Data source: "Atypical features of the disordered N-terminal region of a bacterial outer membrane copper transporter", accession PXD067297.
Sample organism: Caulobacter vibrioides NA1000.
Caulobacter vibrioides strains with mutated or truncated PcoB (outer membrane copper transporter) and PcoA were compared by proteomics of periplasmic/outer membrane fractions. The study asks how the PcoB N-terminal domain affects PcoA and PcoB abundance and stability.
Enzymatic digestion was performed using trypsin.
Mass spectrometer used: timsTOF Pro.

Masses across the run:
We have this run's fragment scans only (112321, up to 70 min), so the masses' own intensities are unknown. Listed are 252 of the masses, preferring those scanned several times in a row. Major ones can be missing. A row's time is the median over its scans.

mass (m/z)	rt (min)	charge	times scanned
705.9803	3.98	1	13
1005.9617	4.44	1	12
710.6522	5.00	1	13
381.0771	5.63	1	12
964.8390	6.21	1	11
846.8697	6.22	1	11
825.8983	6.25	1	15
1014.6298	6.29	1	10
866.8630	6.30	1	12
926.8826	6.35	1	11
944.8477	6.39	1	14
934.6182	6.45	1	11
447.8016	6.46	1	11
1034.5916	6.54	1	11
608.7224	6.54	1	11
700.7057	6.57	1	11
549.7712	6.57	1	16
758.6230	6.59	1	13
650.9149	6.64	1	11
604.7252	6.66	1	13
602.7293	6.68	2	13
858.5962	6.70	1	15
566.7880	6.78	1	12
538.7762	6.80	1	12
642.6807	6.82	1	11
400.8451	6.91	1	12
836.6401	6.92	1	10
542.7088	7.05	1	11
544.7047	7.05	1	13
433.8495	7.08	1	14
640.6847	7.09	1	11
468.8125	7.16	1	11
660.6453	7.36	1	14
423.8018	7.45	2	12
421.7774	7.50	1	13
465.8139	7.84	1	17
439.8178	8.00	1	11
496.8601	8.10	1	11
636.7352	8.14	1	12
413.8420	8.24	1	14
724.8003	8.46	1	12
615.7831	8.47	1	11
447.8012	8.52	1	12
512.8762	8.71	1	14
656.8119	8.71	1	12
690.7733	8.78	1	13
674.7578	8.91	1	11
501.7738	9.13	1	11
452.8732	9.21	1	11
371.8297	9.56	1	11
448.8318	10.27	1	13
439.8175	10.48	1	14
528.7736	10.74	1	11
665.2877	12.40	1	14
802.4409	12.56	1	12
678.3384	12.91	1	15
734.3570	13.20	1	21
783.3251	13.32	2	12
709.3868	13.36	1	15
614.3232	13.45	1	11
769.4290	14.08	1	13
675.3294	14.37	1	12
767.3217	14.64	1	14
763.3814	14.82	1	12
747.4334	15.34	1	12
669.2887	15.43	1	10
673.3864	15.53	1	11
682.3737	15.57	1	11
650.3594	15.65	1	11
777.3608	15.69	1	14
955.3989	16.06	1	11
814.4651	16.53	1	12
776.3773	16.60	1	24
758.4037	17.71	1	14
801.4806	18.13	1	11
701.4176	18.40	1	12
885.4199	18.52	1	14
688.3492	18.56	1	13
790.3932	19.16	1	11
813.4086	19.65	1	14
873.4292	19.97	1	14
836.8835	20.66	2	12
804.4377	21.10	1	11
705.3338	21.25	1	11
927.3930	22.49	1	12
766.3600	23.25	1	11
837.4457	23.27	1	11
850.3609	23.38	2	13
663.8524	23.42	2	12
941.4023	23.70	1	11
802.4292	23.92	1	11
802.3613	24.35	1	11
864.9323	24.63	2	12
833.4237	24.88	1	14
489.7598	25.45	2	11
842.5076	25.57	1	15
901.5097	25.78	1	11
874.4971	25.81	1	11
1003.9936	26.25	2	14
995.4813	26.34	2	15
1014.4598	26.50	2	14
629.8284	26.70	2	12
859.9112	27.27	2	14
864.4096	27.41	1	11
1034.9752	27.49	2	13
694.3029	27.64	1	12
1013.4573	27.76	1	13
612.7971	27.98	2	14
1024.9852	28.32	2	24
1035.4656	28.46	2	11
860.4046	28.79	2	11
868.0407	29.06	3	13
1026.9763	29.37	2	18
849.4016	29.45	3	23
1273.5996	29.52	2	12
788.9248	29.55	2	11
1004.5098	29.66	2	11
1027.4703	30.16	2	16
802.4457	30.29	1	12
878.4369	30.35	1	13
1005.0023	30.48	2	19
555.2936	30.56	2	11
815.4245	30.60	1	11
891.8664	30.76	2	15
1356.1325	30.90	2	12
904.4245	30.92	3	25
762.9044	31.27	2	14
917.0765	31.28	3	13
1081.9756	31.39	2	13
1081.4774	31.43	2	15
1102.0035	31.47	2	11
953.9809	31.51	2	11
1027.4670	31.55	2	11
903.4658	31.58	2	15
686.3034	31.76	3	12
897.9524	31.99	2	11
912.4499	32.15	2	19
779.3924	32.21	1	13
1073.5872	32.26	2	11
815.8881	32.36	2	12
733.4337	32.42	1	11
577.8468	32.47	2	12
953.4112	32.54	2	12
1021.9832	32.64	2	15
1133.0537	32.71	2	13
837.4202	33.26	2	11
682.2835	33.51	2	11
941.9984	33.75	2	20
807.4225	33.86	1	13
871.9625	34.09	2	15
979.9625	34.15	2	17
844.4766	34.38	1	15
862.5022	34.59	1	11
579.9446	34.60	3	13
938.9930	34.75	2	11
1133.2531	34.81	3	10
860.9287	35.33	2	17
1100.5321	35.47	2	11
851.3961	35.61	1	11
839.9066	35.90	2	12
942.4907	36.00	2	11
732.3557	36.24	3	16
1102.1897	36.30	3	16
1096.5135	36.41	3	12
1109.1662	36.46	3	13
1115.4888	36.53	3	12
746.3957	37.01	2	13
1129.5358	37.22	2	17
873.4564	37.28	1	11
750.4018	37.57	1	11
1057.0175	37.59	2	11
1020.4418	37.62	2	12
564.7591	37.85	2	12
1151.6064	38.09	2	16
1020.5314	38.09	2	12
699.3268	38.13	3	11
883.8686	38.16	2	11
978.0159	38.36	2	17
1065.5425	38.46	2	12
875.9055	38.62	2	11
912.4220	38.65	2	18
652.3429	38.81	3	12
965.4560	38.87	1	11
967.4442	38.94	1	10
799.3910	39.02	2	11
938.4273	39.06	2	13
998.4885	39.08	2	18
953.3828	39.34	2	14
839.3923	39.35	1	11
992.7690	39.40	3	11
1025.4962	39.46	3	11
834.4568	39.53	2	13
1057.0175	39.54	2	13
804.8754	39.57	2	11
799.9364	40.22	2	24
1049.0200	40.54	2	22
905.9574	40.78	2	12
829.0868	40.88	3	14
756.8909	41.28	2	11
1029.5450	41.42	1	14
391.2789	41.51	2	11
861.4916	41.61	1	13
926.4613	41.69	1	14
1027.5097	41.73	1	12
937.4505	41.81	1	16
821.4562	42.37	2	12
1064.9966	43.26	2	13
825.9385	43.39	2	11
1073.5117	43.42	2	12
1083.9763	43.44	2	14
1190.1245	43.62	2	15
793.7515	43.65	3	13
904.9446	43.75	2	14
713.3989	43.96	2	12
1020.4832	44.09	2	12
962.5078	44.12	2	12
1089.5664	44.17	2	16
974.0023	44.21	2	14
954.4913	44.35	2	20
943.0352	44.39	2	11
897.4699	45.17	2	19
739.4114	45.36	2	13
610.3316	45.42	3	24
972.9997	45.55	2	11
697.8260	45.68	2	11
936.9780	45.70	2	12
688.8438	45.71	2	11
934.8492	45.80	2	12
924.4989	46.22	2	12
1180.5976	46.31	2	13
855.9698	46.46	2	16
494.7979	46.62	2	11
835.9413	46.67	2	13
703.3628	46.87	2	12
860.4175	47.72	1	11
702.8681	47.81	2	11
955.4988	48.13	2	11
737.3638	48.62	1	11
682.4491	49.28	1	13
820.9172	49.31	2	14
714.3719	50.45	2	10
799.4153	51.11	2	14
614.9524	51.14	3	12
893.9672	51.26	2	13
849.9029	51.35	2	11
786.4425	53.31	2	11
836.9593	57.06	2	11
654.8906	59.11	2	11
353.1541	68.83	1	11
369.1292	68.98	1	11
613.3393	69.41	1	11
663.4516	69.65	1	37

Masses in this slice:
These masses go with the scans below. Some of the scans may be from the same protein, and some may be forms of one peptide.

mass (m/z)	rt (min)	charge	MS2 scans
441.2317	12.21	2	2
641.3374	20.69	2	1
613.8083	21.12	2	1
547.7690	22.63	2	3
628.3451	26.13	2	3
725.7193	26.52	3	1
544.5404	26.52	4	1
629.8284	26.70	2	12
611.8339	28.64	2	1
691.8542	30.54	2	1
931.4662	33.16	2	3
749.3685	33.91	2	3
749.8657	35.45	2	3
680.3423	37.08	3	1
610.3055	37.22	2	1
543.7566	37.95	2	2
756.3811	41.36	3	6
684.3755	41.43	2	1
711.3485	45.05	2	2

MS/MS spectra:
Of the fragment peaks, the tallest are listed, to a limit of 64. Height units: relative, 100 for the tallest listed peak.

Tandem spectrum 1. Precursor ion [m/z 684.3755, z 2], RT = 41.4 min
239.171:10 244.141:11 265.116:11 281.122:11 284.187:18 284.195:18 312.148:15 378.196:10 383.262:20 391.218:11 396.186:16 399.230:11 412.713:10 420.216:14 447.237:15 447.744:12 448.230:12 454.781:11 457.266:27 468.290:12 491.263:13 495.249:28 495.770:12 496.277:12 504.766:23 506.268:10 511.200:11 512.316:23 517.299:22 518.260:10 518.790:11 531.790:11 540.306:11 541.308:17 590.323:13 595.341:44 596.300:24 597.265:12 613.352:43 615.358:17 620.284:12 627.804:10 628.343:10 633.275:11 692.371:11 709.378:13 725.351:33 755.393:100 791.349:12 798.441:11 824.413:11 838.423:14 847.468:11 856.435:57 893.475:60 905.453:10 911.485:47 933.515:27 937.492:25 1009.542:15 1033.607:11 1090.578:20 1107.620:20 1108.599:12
Identified fragments: 457.266: y4+ | 755.393: y7+ +PSN | 856.435: y8+ +T | 284.195: b3+ +AVL | 383.262: b4+ +V | 512.316: b5+ +E | 613.352: b6+ +T | 911.485: b9+ +PSN | 1107.620: b11+ +PV | 838.423: y8-H2O+ | 595.341: b6-H2O+ | 893.475: b9-H2O+ | 1090.578: b11-NH3+ | 396.186: PSNP internal
Candidate peptides:
* AVLVETPSNPVLE, probability 0.99

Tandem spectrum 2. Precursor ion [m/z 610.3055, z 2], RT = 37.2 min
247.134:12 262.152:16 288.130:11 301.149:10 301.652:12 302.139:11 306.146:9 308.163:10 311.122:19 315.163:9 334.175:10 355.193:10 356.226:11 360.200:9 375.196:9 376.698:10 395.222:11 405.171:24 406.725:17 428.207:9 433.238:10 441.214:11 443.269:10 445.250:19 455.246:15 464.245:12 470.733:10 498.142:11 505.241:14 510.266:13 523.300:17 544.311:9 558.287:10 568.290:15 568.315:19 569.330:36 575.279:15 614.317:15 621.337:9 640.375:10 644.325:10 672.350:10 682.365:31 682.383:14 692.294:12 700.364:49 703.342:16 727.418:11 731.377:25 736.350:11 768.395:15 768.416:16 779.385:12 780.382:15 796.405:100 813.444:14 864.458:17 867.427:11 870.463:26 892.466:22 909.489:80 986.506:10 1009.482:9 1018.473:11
Identified fragments: 311.122: y2+ +YE | 568.315: b5+ | 682.365: b6+ +N | 796.405: b7+ +N | 909.489: b8+ +I | 779.385: b7-NH3+ | 892.466: b8-NH3+ | 768.416: a7+ | 505.241: NNIY internal
Candidate peptides:
* GHIFLNNIYE, probability 0.99

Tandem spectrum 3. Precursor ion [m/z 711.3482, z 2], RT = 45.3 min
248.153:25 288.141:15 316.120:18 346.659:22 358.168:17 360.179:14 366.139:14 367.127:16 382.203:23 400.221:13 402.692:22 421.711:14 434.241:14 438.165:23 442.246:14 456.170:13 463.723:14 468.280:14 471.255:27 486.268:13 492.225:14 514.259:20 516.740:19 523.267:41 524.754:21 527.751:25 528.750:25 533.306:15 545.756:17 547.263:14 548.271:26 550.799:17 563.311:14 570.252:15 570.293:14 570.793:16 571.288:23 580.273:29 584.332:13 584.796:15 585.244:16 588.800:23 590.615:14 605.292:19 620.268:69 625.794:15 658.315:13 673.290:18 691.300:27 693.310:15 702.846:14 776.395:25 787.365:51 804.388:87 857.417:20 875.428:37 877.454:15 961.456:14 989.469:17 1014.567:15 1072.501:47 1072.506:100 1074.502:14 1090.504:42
Identified fragments: 547.263: y5+ | 620.268: b6+ | 691.300: b7+ +A | 804.388: b8+ +L | 875.428: b9+ +A | 989.469: b10+ +N | 1090.504: b11+ +T | 456.170: b5-NH3+ | 673.290: b7-H2O+ | 787.365: b8-NH3+ | 857.417: b9-H2O+ | 1072.506: b11-H2O+ | 776.395: a8+ | 702.846: prec-NH3++ | 400.221: LANT internal
Candidate peptides:
* QADSAFALANTIAE, probability 0.85
* something unlisted, probability 0.15

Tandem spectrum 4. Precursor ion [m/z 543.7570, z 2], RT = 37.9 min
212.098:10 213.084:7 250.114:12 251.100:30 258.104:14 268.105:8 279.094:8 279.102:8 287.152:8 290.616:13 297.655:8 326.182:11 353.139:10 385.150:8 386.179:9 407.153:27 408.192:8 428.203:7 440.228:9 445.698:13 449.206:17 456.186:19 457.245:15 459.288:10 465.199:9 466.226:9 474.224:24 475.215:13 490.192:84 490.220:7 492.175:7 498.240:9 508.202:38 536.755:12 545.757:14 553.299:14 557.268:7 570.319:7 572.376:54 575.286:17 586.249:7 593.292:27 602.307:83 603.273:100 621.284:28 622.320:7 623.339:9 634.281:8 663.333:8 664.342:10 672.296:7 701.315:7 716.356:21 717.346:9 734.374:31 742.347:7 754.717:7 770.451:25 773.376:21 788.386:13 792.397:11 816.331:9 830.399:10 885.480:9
Identified fragments: 353.139: y3+ +NYG | 466.226: y4+ +L | 279.094: b2+ +DY | 407.153: b3+ +Q | 508.202: b4+ +T | 621.284: b5+ +I | 734.374: b6+ +L | 449.206: y4-NH3+ | 663.333: y6-NH3+ | 490.192: b4-H2O+ | 603.273: b5-H2O+ | 716.356: b6-H2O+ | 717.346: b6-NH3+ | 830.399: b7-H2O+ | 251.100: a2+ | 593.292: a5+
Candidate peptides:
* DYQTILNYG, probability 0.98

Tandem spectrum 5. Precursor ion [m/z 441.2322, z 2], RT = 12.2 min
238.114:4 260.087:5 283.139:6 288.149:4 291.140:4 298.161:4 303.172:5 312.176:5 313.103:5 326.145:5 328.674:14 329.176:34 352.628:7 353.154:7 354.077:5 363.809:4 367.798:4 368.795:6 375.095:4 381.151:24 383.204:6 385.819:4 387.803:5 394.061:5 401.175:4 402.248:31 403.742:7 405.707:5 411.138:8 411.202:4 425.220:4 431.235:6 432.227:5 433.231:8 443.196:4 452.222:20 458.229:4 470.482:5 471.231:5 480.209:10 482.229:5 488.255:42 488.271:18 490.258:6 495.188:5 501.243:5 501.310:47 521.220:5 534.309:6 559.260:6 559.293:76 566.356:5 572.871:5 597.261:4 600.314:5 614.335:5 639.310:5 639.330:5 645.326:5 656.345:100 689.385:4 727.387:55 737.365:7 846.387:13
Identified fragments: 303.172: y3+ +AGR | 402.248: y4+ +V | 501.310: y5+ +V | 405.707: y8++ +GDH | 381.151: b4+ | 480.209: b5+ +V | 353.154: a4+ | 452.222: a5+ | 432.227: prec-H2O++
Candidate peptides:
* AGDHVVAGR, probability 0.98

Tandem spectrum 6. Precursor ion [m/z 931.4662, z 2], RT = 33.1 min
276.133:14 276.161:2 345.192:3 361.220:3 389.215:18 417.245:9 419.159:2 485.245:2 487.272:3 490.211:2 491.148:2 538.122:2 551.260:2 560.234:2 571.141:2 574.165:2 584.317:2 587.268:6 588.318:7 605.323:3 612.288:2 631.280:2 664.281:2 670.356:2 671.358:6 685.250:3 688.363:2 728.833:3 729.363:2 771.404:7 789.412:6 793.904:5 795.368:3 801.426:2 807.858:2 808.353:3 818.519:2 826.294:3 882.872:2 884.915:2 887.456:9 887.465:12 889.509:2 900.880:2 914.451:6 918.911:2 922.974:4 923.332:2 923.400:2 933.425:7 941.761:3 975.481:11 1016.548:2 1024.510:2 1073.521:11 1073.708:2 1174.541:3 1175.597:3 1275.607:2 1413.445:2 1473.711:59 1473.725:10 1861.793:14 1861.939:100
Identified fragments: 417.245: y3+ +LER | 605.323: y5+ +TS | 887.456: y8+ +PAN | 1073.521: y10+ +GE | 1275.607: y12+ +TT | 1473.711: y14+ +PT | 793.904: y15++ +L | 276.133: b3+ +GAF | 389.215: b4+ +L | 688.363: b7+ +PTT | 789.412: b8+ +T | 975.481: b10+ +GE | 670.356: b7-H2O+ | 771.404: b8-H2O+ | 361.220: a4+ | 587.268: PTTTGE internal
Candidate peptides:
* GAFLPTTTGEPANTSLER, probability 0.90

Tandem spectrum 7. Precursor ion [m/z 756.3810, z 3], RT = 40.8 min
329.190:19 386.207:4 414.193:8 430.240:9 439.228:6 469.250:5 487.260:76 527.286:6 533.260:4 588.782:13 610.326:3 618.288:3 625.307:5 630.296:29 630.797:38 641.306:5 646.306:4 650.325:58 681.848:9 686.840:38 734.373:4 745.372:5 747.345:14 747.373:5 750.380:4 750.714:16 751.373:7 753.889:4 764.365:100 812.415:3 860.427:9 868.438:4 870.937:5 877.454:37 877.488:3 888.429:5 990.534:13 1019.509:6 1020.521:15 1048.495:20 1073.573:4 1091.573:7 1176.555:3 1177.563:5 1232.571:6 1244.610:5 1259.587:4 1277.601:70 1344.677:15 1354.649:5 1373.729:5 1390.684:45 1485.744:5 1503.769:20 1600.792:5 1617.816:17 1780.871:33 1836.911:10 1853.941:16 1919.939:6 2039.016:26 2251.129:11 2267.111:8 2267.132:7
Identified fragments: 329.190: y3+ +PGR | 430.240: y4+ +T | 487.260: y5+ +G | 650.325: y6+ +Y | 764.365: y7+ +N | 877.454: y8+ +L | 439.228: y8++ | 990.534: y9+ +I | 1091.573: y10+ +T | 610.326: y11++ +Q | 870.937: y15++ | 1853.941: y16+ +L | 2039.016: y18+ +NA | 414.193: b4+ | 527.286: b5+ +L | 1048.495: b9+ | 1176.555: b10+ +Q | 588.782: b10++ | 1277.601: b11+ +T | 1390.684: b12+ +I | 1503.769: b13+ +L | 1617.816: b14+ +N | 1780.871: b15+ +Y | 469.250: y5-H2O+ | 747.345: y7-NH3+ | 860.427: y8-NH3+ | 1073.573: y10-H2O+ | 1836.911: y16-NH3+ | 1259.587: b11-H2O+ | 630.296: b11-H2O++ | 630.797: b11-NH3++ | 686.840: b12-H2O++ | 1485.744: b13-H2O+ | 1600.792: b14-NH3+ | 750.380: prec-H2O+++ | 750.714: prec-NH3+++ | 2267.132: prec+ | 1177.563: b10+ isotope
Candidate peptides:
* VENALDKDYQTILNYGTPGR, probability 0.99

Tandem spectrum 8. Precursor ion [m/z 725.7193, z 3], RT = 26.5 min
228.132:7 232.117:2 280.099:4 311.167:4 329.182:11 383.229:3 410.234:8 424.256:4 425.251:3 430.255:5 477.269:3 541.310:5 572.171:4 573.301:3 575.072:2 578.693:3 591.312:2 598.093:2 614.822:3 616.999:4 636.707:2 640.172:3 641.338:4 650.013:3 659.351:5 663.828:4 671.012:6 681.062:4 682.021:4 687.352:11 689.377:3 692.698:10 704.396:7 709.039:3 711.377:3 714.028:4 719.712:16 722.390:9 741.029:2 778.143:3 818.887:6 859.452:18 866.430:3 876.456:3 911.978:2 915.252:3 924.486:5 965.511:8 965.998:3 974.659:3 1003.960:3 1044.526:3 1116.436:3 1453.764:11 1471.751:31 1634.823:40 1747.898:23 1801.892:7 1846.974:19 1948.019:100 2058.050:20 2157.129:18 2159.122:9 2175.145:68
Identified fragments: 722.390: y7+ | 859.452: y8+ +H | 1471.751: y13+ | 1634.823: y14+ +Y | 1747.898: y15+ +L | 1846.974: y16+ +V | 1948.019: y17+ +T | 650.013: y17+++ | 692.698: y18+++ +Q | 228.132: b2+ +VQ | 329.182: b3+ +T | 704.396: b6+ +VLY | 1453.764: b12+ | 965.511: y17-H2O++ | 965.998: y17-NH3++ | 2058.050: y18-H2O+ | 311.167: b3-H2O+ | 410.234: b4-H2O+ | 719.712: prec-H2O+++ | 2175.145: prec+ | 477.269: TVLY internal
Candidate peptides:
* VQTVLYPFRPDHPGHNVAK, probability 0.90

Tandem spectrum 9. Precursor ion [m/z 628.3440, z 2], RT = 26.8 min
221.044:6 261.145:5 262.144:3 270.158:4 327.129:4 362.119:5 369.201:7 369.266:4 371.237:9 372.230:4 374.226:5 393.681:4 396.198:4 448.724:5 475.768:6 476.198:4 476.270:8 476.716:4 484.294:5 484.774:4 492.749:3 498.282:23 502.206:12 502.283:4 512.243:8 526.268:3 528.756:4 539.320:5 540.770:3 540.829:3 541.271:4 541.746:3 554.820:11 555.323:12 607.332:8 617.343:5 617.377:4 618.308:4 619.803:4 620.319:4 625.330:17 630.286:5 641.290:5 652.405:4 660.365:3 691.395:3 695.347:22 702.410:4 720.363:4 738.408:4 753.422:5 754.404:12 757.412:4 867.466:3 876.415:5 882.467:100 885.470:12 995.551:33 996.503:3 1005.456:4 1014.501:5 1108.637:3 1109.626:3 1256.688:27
Identified fragments: 261.145: y2+ +LE | 374.226: y3+ +I | 502.283: y4+ +Q | 885.470: y8+ | 1014.501: y9+ +E | 539.320: b5+ | 270.158: b5++ | 754.404: b7+ +SQ | 882.467: b8+ +Q | 995.551: b9+ +I | 498.282: b9++ | 1108.637: b10+ +L | 554.820: b10++ | 867.466: y8-H2O+ | 996.503: y9-H2O+ | 369.201: b7-NH3++ | 512.243: PASQQ internal | 625.330: PASQQI internal | 555.323: b10++ isotope
Candidate peptides:
* KLEPASQQILE, probability 0.99

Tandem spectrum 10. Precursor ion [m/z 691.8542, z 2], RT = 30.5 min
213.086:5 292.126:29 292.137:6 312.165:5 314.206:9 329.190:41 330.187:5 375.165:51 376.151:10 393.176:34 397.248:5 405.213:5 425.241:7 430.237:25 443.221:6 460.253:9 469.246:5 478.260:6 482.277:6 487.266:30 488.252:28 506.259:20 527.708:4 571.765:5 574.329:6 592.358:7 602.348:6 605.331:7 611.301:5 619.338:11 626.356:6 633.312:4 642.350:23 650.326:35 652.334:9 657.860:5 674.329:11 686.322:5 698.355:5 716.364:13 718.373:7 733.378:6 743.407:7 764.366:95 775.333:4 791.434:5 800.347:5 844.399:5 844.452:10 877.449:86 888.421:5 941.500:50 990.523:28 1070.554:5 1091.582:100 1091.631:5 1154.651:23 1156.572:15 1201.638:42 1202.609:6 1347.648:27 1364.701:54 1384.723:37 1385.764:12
Relative to scan 7, the neutral mass is about 884.43 Da lighter. The peaks in common include scan 7's y3+, y4+, y5+, y6+, y7+, y8+, y9+ and y10+. Shifted by that mass: that scan's b10+ to 292.126 (b2+ here), b11+ to 393.176 (b3+ here), b12+ to 506.259 (b4+ here), b13+ to 619.338 (b5+ here), b14+ to 733.378 (b6+ here).
Identified fragments: 329.190: y3+ +PGR | 430.237: y4+ +T | 487.266: y5+ +G | 650.326: y6+ +Y | 764.366: y7+ +N | 877.449: y8+ +L | 990.523: y9+ +I | 1091.582: y10+ +T | 292.126: b2+ +YQ | 393.176: b3+ +T | 506.259: b4+ +I | 619.338: b5+ +L | 733.378: b6+ +N | 312.165: y3-NH3+ | 469.246: y5-H2O+ | 1201.638: y11-H2O+ | 1202.609: y11-NH3+ | 375.165: b3-H2O+ | 376.151: b3-NH3+ | 488.252: b4-H2O+ | 716.364: b6-NH3+
Candidate peptides:
* YQTILNYGTPGR, probability 0.99

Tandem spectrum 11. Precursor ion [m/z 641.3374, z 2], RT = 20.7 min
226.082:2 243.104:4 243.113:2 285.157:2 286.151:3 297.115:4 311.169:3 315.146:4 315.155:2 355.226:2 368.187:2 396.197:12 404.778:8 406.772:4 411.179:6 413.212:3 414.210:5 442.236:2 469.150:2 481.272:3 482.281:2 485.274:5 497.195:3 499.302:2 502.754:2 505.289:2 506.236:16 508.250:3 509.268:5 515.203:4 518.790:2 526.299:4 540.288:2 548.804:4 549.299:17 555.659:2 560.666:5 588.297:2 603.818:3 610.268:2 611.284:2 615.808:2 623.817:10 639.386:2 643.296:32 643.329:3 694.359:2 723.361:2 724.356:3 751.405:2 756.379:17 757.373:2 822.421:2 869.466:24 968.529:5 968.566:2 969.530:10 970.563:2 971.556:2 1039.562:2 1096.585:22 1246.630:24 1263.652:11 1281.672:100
Identified fragments: 506.236: y5+ | 643.296: y6+ +H | 756.379: y7+ +I | 869.466: y8+ +L | 968.529: y9+ +V | 1039.562: y10+ +A | 1096.585: y11+ +G | 548.804: y11++ | 243.113: b3+ +GQG | 413.212: b5+ +AV | 526.299: b6+ +L | 639.386: b7+ +I | 540.288: y11-NH3++ | 226.082: b3-NH3+ | 297.115: b4-NH3+ | 509.268: b6-NH3+ | 1281.672: prec+ | 411.179: IHC(+57.02) internal
Candidate peptides:
* GQGAVLIHC(+57.02)AAGK, probability 0.99

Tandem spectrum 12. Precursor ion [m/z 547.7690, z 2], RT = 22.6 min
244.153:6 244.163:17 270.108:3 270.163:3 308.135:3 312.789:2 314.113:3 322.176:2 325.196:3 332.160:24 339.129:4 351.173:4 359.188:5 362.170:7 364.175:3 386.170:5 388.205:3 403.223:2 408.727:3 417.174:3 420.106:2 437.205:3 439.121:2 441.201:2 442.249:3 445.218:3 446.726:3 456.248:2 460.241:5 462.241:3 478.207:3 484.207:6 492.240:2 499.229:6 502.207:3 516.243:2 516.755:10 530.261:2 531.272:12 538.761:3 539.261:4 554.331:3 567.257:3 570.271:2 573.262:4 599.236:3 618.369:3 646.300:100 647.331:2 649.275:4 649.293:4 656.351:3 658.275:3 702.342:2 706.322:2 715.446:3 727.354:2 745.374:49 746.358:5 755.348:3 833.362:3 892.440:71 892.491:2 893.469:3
Identified fragments: 244.163: y2+ +PK | 359.188: y3+ +D | 460.241: y4+ +T | 531.272: y5+ +A | 646.300: y6+ +D | 745.374: y7+ +V | 892.440: y8+ +F | 446.726: y8++ | 727.354: y7-H2O+ | 332.160: b3-H2O+ | 833.362: b8-H2O+ | 322.176: a3+ | 538.761: prec-H2O++ | 539.261: prec-NH3++ | 362.170: FVD internal
Candidate peptides:
* TTFVDATDPK, probability 0.99

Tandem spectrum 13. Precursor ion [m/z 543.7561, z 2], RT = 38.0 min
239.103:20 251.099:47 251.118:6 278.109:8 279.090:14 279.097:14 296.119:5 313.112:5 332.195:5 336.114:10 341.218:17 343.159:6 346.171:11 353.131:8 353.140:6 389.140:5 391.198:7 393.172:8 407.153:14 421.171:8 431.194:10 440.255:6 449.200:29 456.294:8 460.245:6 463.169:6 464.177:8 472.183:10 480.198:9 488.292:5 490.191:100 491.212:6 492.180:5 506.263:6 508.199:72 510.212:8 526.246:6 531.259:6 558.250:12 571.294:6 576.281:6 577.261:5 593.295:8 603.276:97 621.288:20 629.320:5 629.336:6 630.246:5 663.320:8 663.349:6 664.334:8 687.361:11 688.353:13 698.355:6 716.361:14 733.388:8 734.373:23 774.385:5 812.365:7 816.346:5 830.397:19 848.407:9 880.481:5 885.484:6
The same precursor as scan 4 and at about the same time. Recurring here: that scan's b2+, b3+, b4+, b5+, b6+ and y3+.
Identified fragments: 239.103: y2+ +YG | 353.140: y3+ +N | 279.097: b2+ +DY | 407.153: b3+ +Q | 508.199: b4+ +T | 621.288: b5+ +I | 734.373: b6+ +L | 848.407: b7+ +N | 336.114: y3-NH3+ | 449.200: y4-NH3+ | 389.140: b3-H2O+ | 490.191: b4-H2O+ | 603.276: b5-H2O+ | 716.361: b6-H2O+ | 830.397: b7-H2O+ | 251.099: a2+ | 593.295: a5+ | 341.218: ILN internal | 391.198: LNY internal | 393.172: YQT internal
Candidate peptides:
* DYQTILNYG, probability 0.99

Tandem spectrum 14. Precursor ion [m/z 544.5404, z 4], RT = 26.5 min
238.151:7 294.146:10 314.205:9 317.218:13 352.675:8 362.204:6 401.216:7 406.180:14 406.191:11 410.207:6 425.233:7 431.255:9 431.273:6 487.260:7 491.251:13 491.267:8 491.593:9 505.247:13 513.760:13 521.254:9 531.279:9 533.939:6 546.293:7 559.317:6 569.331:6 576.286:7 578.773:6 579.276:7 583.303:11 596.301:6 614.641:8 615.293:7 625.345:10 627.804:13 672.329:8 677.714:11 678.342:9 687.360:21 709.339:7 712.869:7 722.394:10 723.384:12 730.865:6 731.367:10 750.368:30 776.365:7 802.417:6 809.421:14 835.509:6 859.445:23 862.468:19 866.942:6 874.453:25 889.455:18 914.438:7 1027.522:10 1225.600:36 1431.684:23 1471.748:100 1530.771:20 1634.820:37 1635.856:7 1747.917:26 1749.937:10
The same neutral mass as scan 8, at another charge and at about the same time. Recurring here: that scan's y7+, y8+, y13+, y14+ and y15+.
Identified fragments: 317.218: y3+ +VAK | 431.255: y4+ +N | 625.345: y6+ +GH | 722.394: y7+ +P | 859.445: y8+ +H | 1471.748: y13+ | 491.251: y13+++ | 1634.820: y14+ +Y | 1747.917: y15+ +L | 874.453: y15++ | 583.303: y15+++ | 687.360: b6-NH3+ | 314.205: TVL internal | 406.180: PGHN internal | 505.247: PGHNV internal | 576.286: PGHNVA internal | 750.368: PFRPDH internal
Candidate peptides:
* VQTVLYPFRPDHPGHNVAK, probability 0.90

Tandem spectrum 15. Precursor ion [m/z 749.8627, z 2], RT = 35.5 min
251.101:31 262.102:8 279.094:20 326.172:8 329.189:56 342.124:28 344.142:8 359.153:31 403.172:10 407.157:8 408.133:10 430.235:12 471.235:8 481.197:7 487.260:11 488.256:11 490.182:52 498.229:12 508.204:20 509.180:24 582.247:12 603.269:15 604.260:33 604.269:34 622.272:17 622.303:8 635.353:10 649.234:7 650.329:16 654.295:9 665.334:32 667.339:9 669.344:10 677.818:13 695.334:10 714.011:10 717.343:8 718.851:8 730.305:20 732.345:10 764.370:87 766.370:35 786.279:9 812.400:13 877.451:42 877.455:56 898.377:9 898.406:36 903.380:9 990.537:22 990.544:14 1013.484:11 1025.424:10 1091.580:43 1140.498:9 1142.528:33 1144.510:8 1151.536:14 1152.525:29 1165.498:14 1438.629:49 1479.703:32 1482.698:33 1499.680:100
Against scan 10, this peptide measures about 116.02 Da heavier. Shared peaks include scan 10's y3+, y4+, y5+, y6+, y7+, y8+, y9+ and y10+. Moved by the same mass: scan 10's b2+ to 408.133 (b3+ here), b3+ to 509.180 (b4+ here), b4+ to 622.272 (b5+ here).
Identified fragments: 329.189: y3+ +PGR | 430.235: y4+ +T | 487.260: y5+ +G | 650.329: y6+ +Y | 764.370: y7+ +N | 877.451: y8+ +L | 990.537: y9+ +I | 1091.580: y10+ +T | 279.094: b2+ +DY | 408.133: b3+ +Q(+0.98) | 509.180: b4+ +T | 622.272: b5+ +I | 604.260: b5-H2O+ | 717.343: b6-H2O+ | 1152.525: b10-H2O+ | 251.101: a2+
Candidate peptides:
* DYQ(+0.98)TILNYGTPGR, probability 0.55
* DYQTILNYGTPGR via the M+1 peak, probability 0.45
The 1 Da shift has two readings: isotope or deamidation.

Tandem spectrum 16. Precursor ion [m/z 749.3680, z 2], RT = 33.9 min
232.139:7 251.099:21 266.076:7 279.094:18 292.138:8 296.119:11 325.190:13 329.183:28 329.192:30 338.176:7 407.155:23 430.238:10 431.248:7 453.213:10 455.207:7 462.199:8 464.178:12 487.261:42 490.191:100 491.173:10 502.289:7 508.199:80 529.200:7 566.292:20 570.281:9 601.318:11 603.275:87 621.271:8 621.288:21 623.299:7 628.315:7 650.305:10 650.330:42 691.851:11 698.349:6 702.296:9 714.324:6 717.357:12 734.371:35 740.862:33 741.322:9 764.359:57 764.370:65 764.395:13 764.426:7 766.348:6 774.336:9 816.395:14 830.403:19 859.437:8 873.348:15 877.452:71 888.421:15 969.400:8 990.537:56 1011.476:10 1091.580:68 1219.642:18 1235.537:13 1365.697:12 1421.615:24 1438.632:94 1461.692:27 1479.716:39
Compared with scan 10, this peptide measures about 115.03 Da heavier. Recurring here: that scan's y3+, y4+, y5+, y6+, y7+, y8+, y9+ and y10+. Moved by the same mass: that scan's b2+ to 407.155 (b3+ here), b3+ to 508.199 (b4+ here), b4+ to 621.288 (b5+ here), b5+ to 734.371 (b6+ here).
Identified fragments: 232.139: y2+ +GR | 329.192: y3+ +P | 430.238: y4+ +T | 487.261: y5+ +G | 650.330: y6+ +Y | 764.370: y7+ +N | 877.452: y8+ +L | 990.537: y9+ +I | 1091.580: y10+ +T | 1219.642: y11+ +Q | 691.851: y12++ +Y | 279.094: b2+ +DY | 407.155: b3+ +Q | 508.199: b4+ +T | 621.288: b5+ +I | 734.371: b6+ +L | 1011.476: b8+ +NY | 859.437: y8-H2O+ | 601.318: y11-H2O++ | 1365.697: y12-NH3+ | 490.191: b4-H2O+ | 491.173: b4-NH3+ | 603.275: b5-H2O+ | 830.403: b7-H2O+ | 251.099: a2+ | 740.862: prec-NH3++
Candidate peptides:
* DYQTILNYGTPGR, probability 0.99

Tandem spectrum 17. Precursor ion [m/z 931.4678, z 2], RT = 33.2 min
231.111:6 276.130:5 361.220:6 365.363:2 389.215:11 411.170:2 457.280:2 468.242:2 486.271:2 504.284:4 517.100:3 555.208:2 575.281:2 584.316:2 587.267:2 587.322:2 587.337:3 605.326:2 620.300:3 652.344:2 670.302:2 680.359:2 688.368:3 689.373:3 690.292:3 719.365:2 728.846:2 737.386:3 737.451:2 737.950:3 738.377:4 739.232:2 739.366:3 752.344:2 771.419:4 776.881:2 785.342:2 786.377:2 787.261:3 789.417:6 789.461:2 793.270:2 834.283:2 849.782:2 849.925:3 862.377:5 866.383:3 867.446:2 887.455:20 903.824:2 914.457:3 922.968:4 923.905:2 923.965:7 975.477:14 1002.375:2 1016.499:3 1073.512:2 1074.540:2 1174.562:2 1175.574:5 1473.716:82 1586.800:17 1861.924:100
Same precursor as scan 6 and at about the same time. Recurring here: scan 6's b4+, b7+, b8+, b10+, y5+, y8+, y10+ and y14+.
Identified fragments: 504.284: y4+ | 605.326: y5+ +T | 719.365: y6+ +N | 887.455: y8+ +PA | 1016.499: y9+ +E | 1073.512: y10+ +G | 1174.562: y11+ +T | 1473.716: y14+ +PTT | 1586.800: y15+ +L | 867.446: y16++ +F | 276.130: b3+ +GAF | 389.215: b4+ +L | 486.271: b5+ +P | 587.322: b6+ +T | 688.368: b7+ +T | 789.417: b8+ +T | 975.477: b10+ +GE | 728.846: y14-NH3++ | 361.220: a4+ | 922.968: prec-NH3++ | 1861.924: prec+ | 587.267: PTTTGE internal
Candidate peptides:
* GAFLPTTTGEPANTSLER, probability 0.99

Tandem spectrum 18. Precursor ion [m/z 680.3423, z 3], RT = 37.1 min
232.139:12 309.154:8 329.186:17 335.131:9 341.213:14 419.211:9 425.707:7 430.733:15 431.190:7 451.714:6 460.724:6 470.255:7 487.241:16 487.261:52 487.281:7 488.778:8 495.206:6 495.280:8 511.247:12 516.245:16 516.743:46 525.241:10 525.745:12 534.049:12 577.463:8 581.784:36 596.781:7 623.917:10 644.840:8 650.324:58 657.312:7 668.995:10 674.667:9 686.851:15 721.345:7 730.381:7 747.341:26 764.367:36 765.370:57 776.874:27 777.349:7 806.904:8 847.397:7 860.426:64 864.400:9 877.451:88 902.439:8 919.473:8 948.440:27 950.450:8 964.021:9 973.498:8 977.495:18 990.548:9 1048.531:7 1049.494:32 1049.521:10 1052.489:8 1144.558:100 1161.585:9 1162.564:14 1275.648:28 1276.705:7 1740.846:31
Compared with scan 7, the neutral mass is about 228.12 Da lighter. Shared peaks include that scan's y3+, y5+, y6+, y7+, y8+ and y9+. Shifted by that mass: scan 7's b10+ to 948.440 (b8+ here), b11+ to 1049.494 (b9+ here), b12+ to 1162.564 (b10+ here), b13+ to 1275.648 (b11+ here).
Identified fragments: 232.139: y2+ +GR | 329.186: y3+ +P | 487.261: y5+ +GT | 650.324: y6+ +Y | 764.367: y7+ +N | 877.451: y8+ +L | 990.548: y9+ +I | 1740.846: y15+ | 657.312: b6+ | 948.440: b8+ +YQ | 1049.494: b9+ +T | 525.241: b9++ | 1162.564: b10+ +I | 581.784: b10++ | 1275.648: b11+ +L | 776.874: b13++ +NY | 747.341: y7-NH3+ | 860.426: y8-NH3+ | 973.498: y9-NH3+ | 516.245: b9-H2O++ | 516.743: b9-NH3++ | 1144.558: b10-H2O+ | 847.397: b15-NH3++ | 674.667: prec-NH3+++ | 335.131: NYG internal | 525.745: b9++ isotope
Candidate peptides:
* NALDKDYQTILNYGTPGR, probability 0.99

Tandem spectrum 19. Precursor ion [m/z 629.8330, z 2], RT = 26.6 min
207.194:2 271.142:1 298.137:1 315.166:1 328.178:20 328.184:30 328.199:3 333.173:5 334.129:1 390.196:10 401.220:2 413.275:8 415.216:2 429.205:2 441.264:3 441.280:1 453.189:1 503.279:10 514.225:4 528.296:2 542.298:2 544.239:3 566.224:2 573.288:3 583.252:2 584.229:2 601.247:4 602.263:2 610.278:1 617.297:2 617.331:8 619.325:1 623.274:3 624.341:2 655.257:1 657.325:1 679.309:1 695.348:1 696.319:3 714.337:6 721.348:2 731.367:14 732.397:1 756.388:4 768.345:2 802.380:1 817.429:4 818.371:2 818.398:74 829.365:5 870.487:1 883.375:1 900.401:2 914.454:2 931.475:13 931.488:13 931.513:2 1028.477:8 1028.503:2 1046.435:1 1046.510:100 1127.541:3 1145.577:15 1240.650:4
Identified fragments: 333.173: y3+ +DAK | 390.196: y4+ +G | 503.279: y5+ +L | 617.331: y6+ +N | 731.367: y7+ +N | 818.398: y8+ +S | 931.488: y9+ +I | 1046.510: y10+ +D | 1145.577: y11+ +V | 573.288: y11++ | 328.184: b3+ +IVD | 441.264: b4+ +I | 528.296: b5+ +S | 756.388: b7+ +NN | 315.166: y3-H2O+ | 714.337: y7-NH3+ | 914.454: y9-NH3+ | 1028.503: y10-H2O+ | 624.341: b6-H2O+ | 413.275: a4+ | 415.216: VDIS internal | 429.205: ISNN internal
Candidate peptides:
* IVDISNNLGDAK, probability 0.99

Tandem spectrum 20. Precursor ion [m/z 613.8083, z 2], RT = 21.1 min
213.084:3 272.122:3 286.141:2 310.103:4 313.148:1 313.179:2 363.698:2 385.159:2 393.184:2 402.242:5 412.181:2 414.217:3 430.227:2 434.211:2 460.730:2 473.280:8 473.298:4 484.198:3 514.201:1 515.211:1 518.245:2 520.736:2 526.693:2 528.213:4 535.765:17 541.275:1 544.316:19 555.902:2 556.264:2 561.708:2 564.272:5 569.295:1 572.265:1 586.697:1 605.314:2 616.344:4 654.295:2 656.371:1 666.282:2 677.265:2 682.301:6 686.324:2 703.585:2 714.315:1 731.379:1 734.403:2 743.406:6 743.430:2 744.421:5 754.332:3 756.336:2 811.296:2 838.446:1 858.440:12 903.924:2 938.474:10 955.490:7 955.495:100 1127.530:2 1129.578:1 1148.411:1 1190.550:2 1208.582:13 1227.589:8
Identified fragments: 402.242: y3+ +NLR | 473.280: y4+ +A | 544.316: y5+ +A | 743.406: y7+ +QA | 858.440: y8+ +D | 955.495: y9+ +P | 535.765: y10++ +D | 1127.530: y11+ +G | 564.272: y11++ | 272.122: b3+ +VGD | 484.198: b5+ +PD | 754.332: b8+ +QAA | 363.698: y7-NH3++ | 938.474: y9-NH3+ | 213.084: DP internal | 412.181: PDQA internal
Candidate peptides:
* VGDPDQAAANLR, probability 0.99

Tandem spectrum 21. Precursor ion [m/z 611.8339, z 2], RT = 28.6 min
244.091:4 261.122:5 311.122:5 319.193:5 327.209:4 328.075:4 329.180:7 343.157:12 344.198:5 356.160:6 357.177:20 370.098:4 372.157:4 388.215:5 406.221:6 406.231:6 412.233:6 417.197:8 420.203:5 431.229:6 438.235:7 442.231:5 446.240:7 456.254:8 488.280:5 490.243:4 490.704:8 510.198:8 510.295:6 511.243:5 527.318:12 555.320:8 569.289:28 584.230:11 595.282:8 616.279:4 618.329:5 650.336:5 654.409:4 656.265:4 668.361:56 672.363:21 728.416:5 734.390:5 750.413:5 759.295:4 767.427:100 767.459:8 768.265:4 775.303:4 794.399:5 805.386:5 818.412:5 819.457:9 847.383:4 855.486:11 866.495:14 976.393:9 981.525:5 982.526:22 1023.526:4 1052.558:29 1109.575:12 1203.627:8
Identified fragments: 319.193: y3+ +ATK | 406.231: y4+ +S | 569.289: y5+ +Y | 668.361: y6+ +V | 767.427: y7+ +V | 866.495: y8+ +V | 981.525: y9+ +D | 1052.558: y10+ +A | 1109.575: y11+ +G | 357.177: b4+ | 456.254: b5+ +V | 555.320: b6+ +V | 388.215: y4-H2O+ | 750.413: y7-NH3+ | 438.235: b5-H2O+ | 329.180: a4+ | 527.318: a6+ | 244.091: GAD internal
Candidate peptides:
* LGADVVVYSATK, probability 0.99

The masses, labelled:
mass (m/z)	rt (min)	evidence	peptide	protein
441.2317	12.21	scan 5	AGDHVVAGR	metZ
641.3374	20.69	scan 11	GQGAVLIHC(+57.02)AAGK	Protein tyrosine phosphatase (A0A0H3CC46)
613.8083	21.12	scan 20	VGDPDQAAANLR	TIGR02594 family protein (A0A0H3CBC8)
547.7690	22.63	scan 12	TTFVDATDPK	metZ
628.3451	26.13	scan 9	KLEPASQQILE	TIGR02594 family protein (A0A0H3CBC8)
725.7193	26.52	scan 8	VQTVLYPFRPDHPGHNVAK	metZ
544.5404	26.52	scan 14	VQTVLYPFRPDHPGHNVAK	metZ
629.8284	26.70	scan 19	IVDISNNLGDAK	metZ
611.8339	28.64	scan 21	LGADVVVYSATK	metZ
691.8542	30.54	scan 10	YQTILNYGTPGR	Vitamin B12 receptor (A0A0H3C7I0)
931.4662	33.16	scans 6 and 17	GAFLPTTTGEPANTSLER	TIGR02594 family protein (A0A0H3CBC8)
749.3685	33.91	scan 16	DYQTILNYGTPGR	Vitamin B12 receptor (A0A0H3C7I0)
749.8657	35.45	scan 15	DYQ(+0.98)TILNYGTPGR (uncertain)	Vitamin B12 receptor (A0A0H3C7I0)
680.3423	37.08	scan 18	NALDKDYQTILNYGTPGR	Vitamin B12 receptor (A0A0H3C7I0)
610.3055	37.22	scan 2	GHIFLNNIYE	Protein tyrosine phosphatase (A0A0H3CC46)
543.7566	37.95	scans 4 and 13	DYQTILNYG	Vitamin B12 receptor (A0A0H3C7I0)
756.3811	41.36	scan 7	VENALDKDYQTILNYGTPGR	Vitamin B12 receptor (A0A0H3C7I0)
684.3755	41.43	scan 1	AVLVETPSNPVLE	metZ
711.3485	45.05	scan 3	QADSAFALANTIAE	metZ

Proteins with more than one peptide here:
- Scans 1, 3, 5, 8, 12, 14, 19 and 21: 7 peptides of O-succinylhomoserine sulfhydrylase (metZ, A0A0H3C9I9). These scans cover residues 102-110, 131-140, 152-164, 199-210, 267-280, 284-302 and 331-342 of its 394 residues.
- Scans 2 and 11: 2 peptides of Protein tyrosine phosphatase (CCNA_03050, A0A0H3CC46). These scans cover residues 138-150 and 188-197 of its 257 residues.
- Scans 4, 7, 10, 13, 15, 16 and 18: 5 peptides of Vitamin B12 receptor (CCNA_01826, A0A0H3C7I0). These scans cover residues 621-640 of its 650 residues.
- Scans 6, 9, 17 and 20: 3 peptides of TIGR02594 family protein (CCNA_03348, A0A0H3CBC8). These scans cover residues 103-114 and 141-169 of its 318 residues.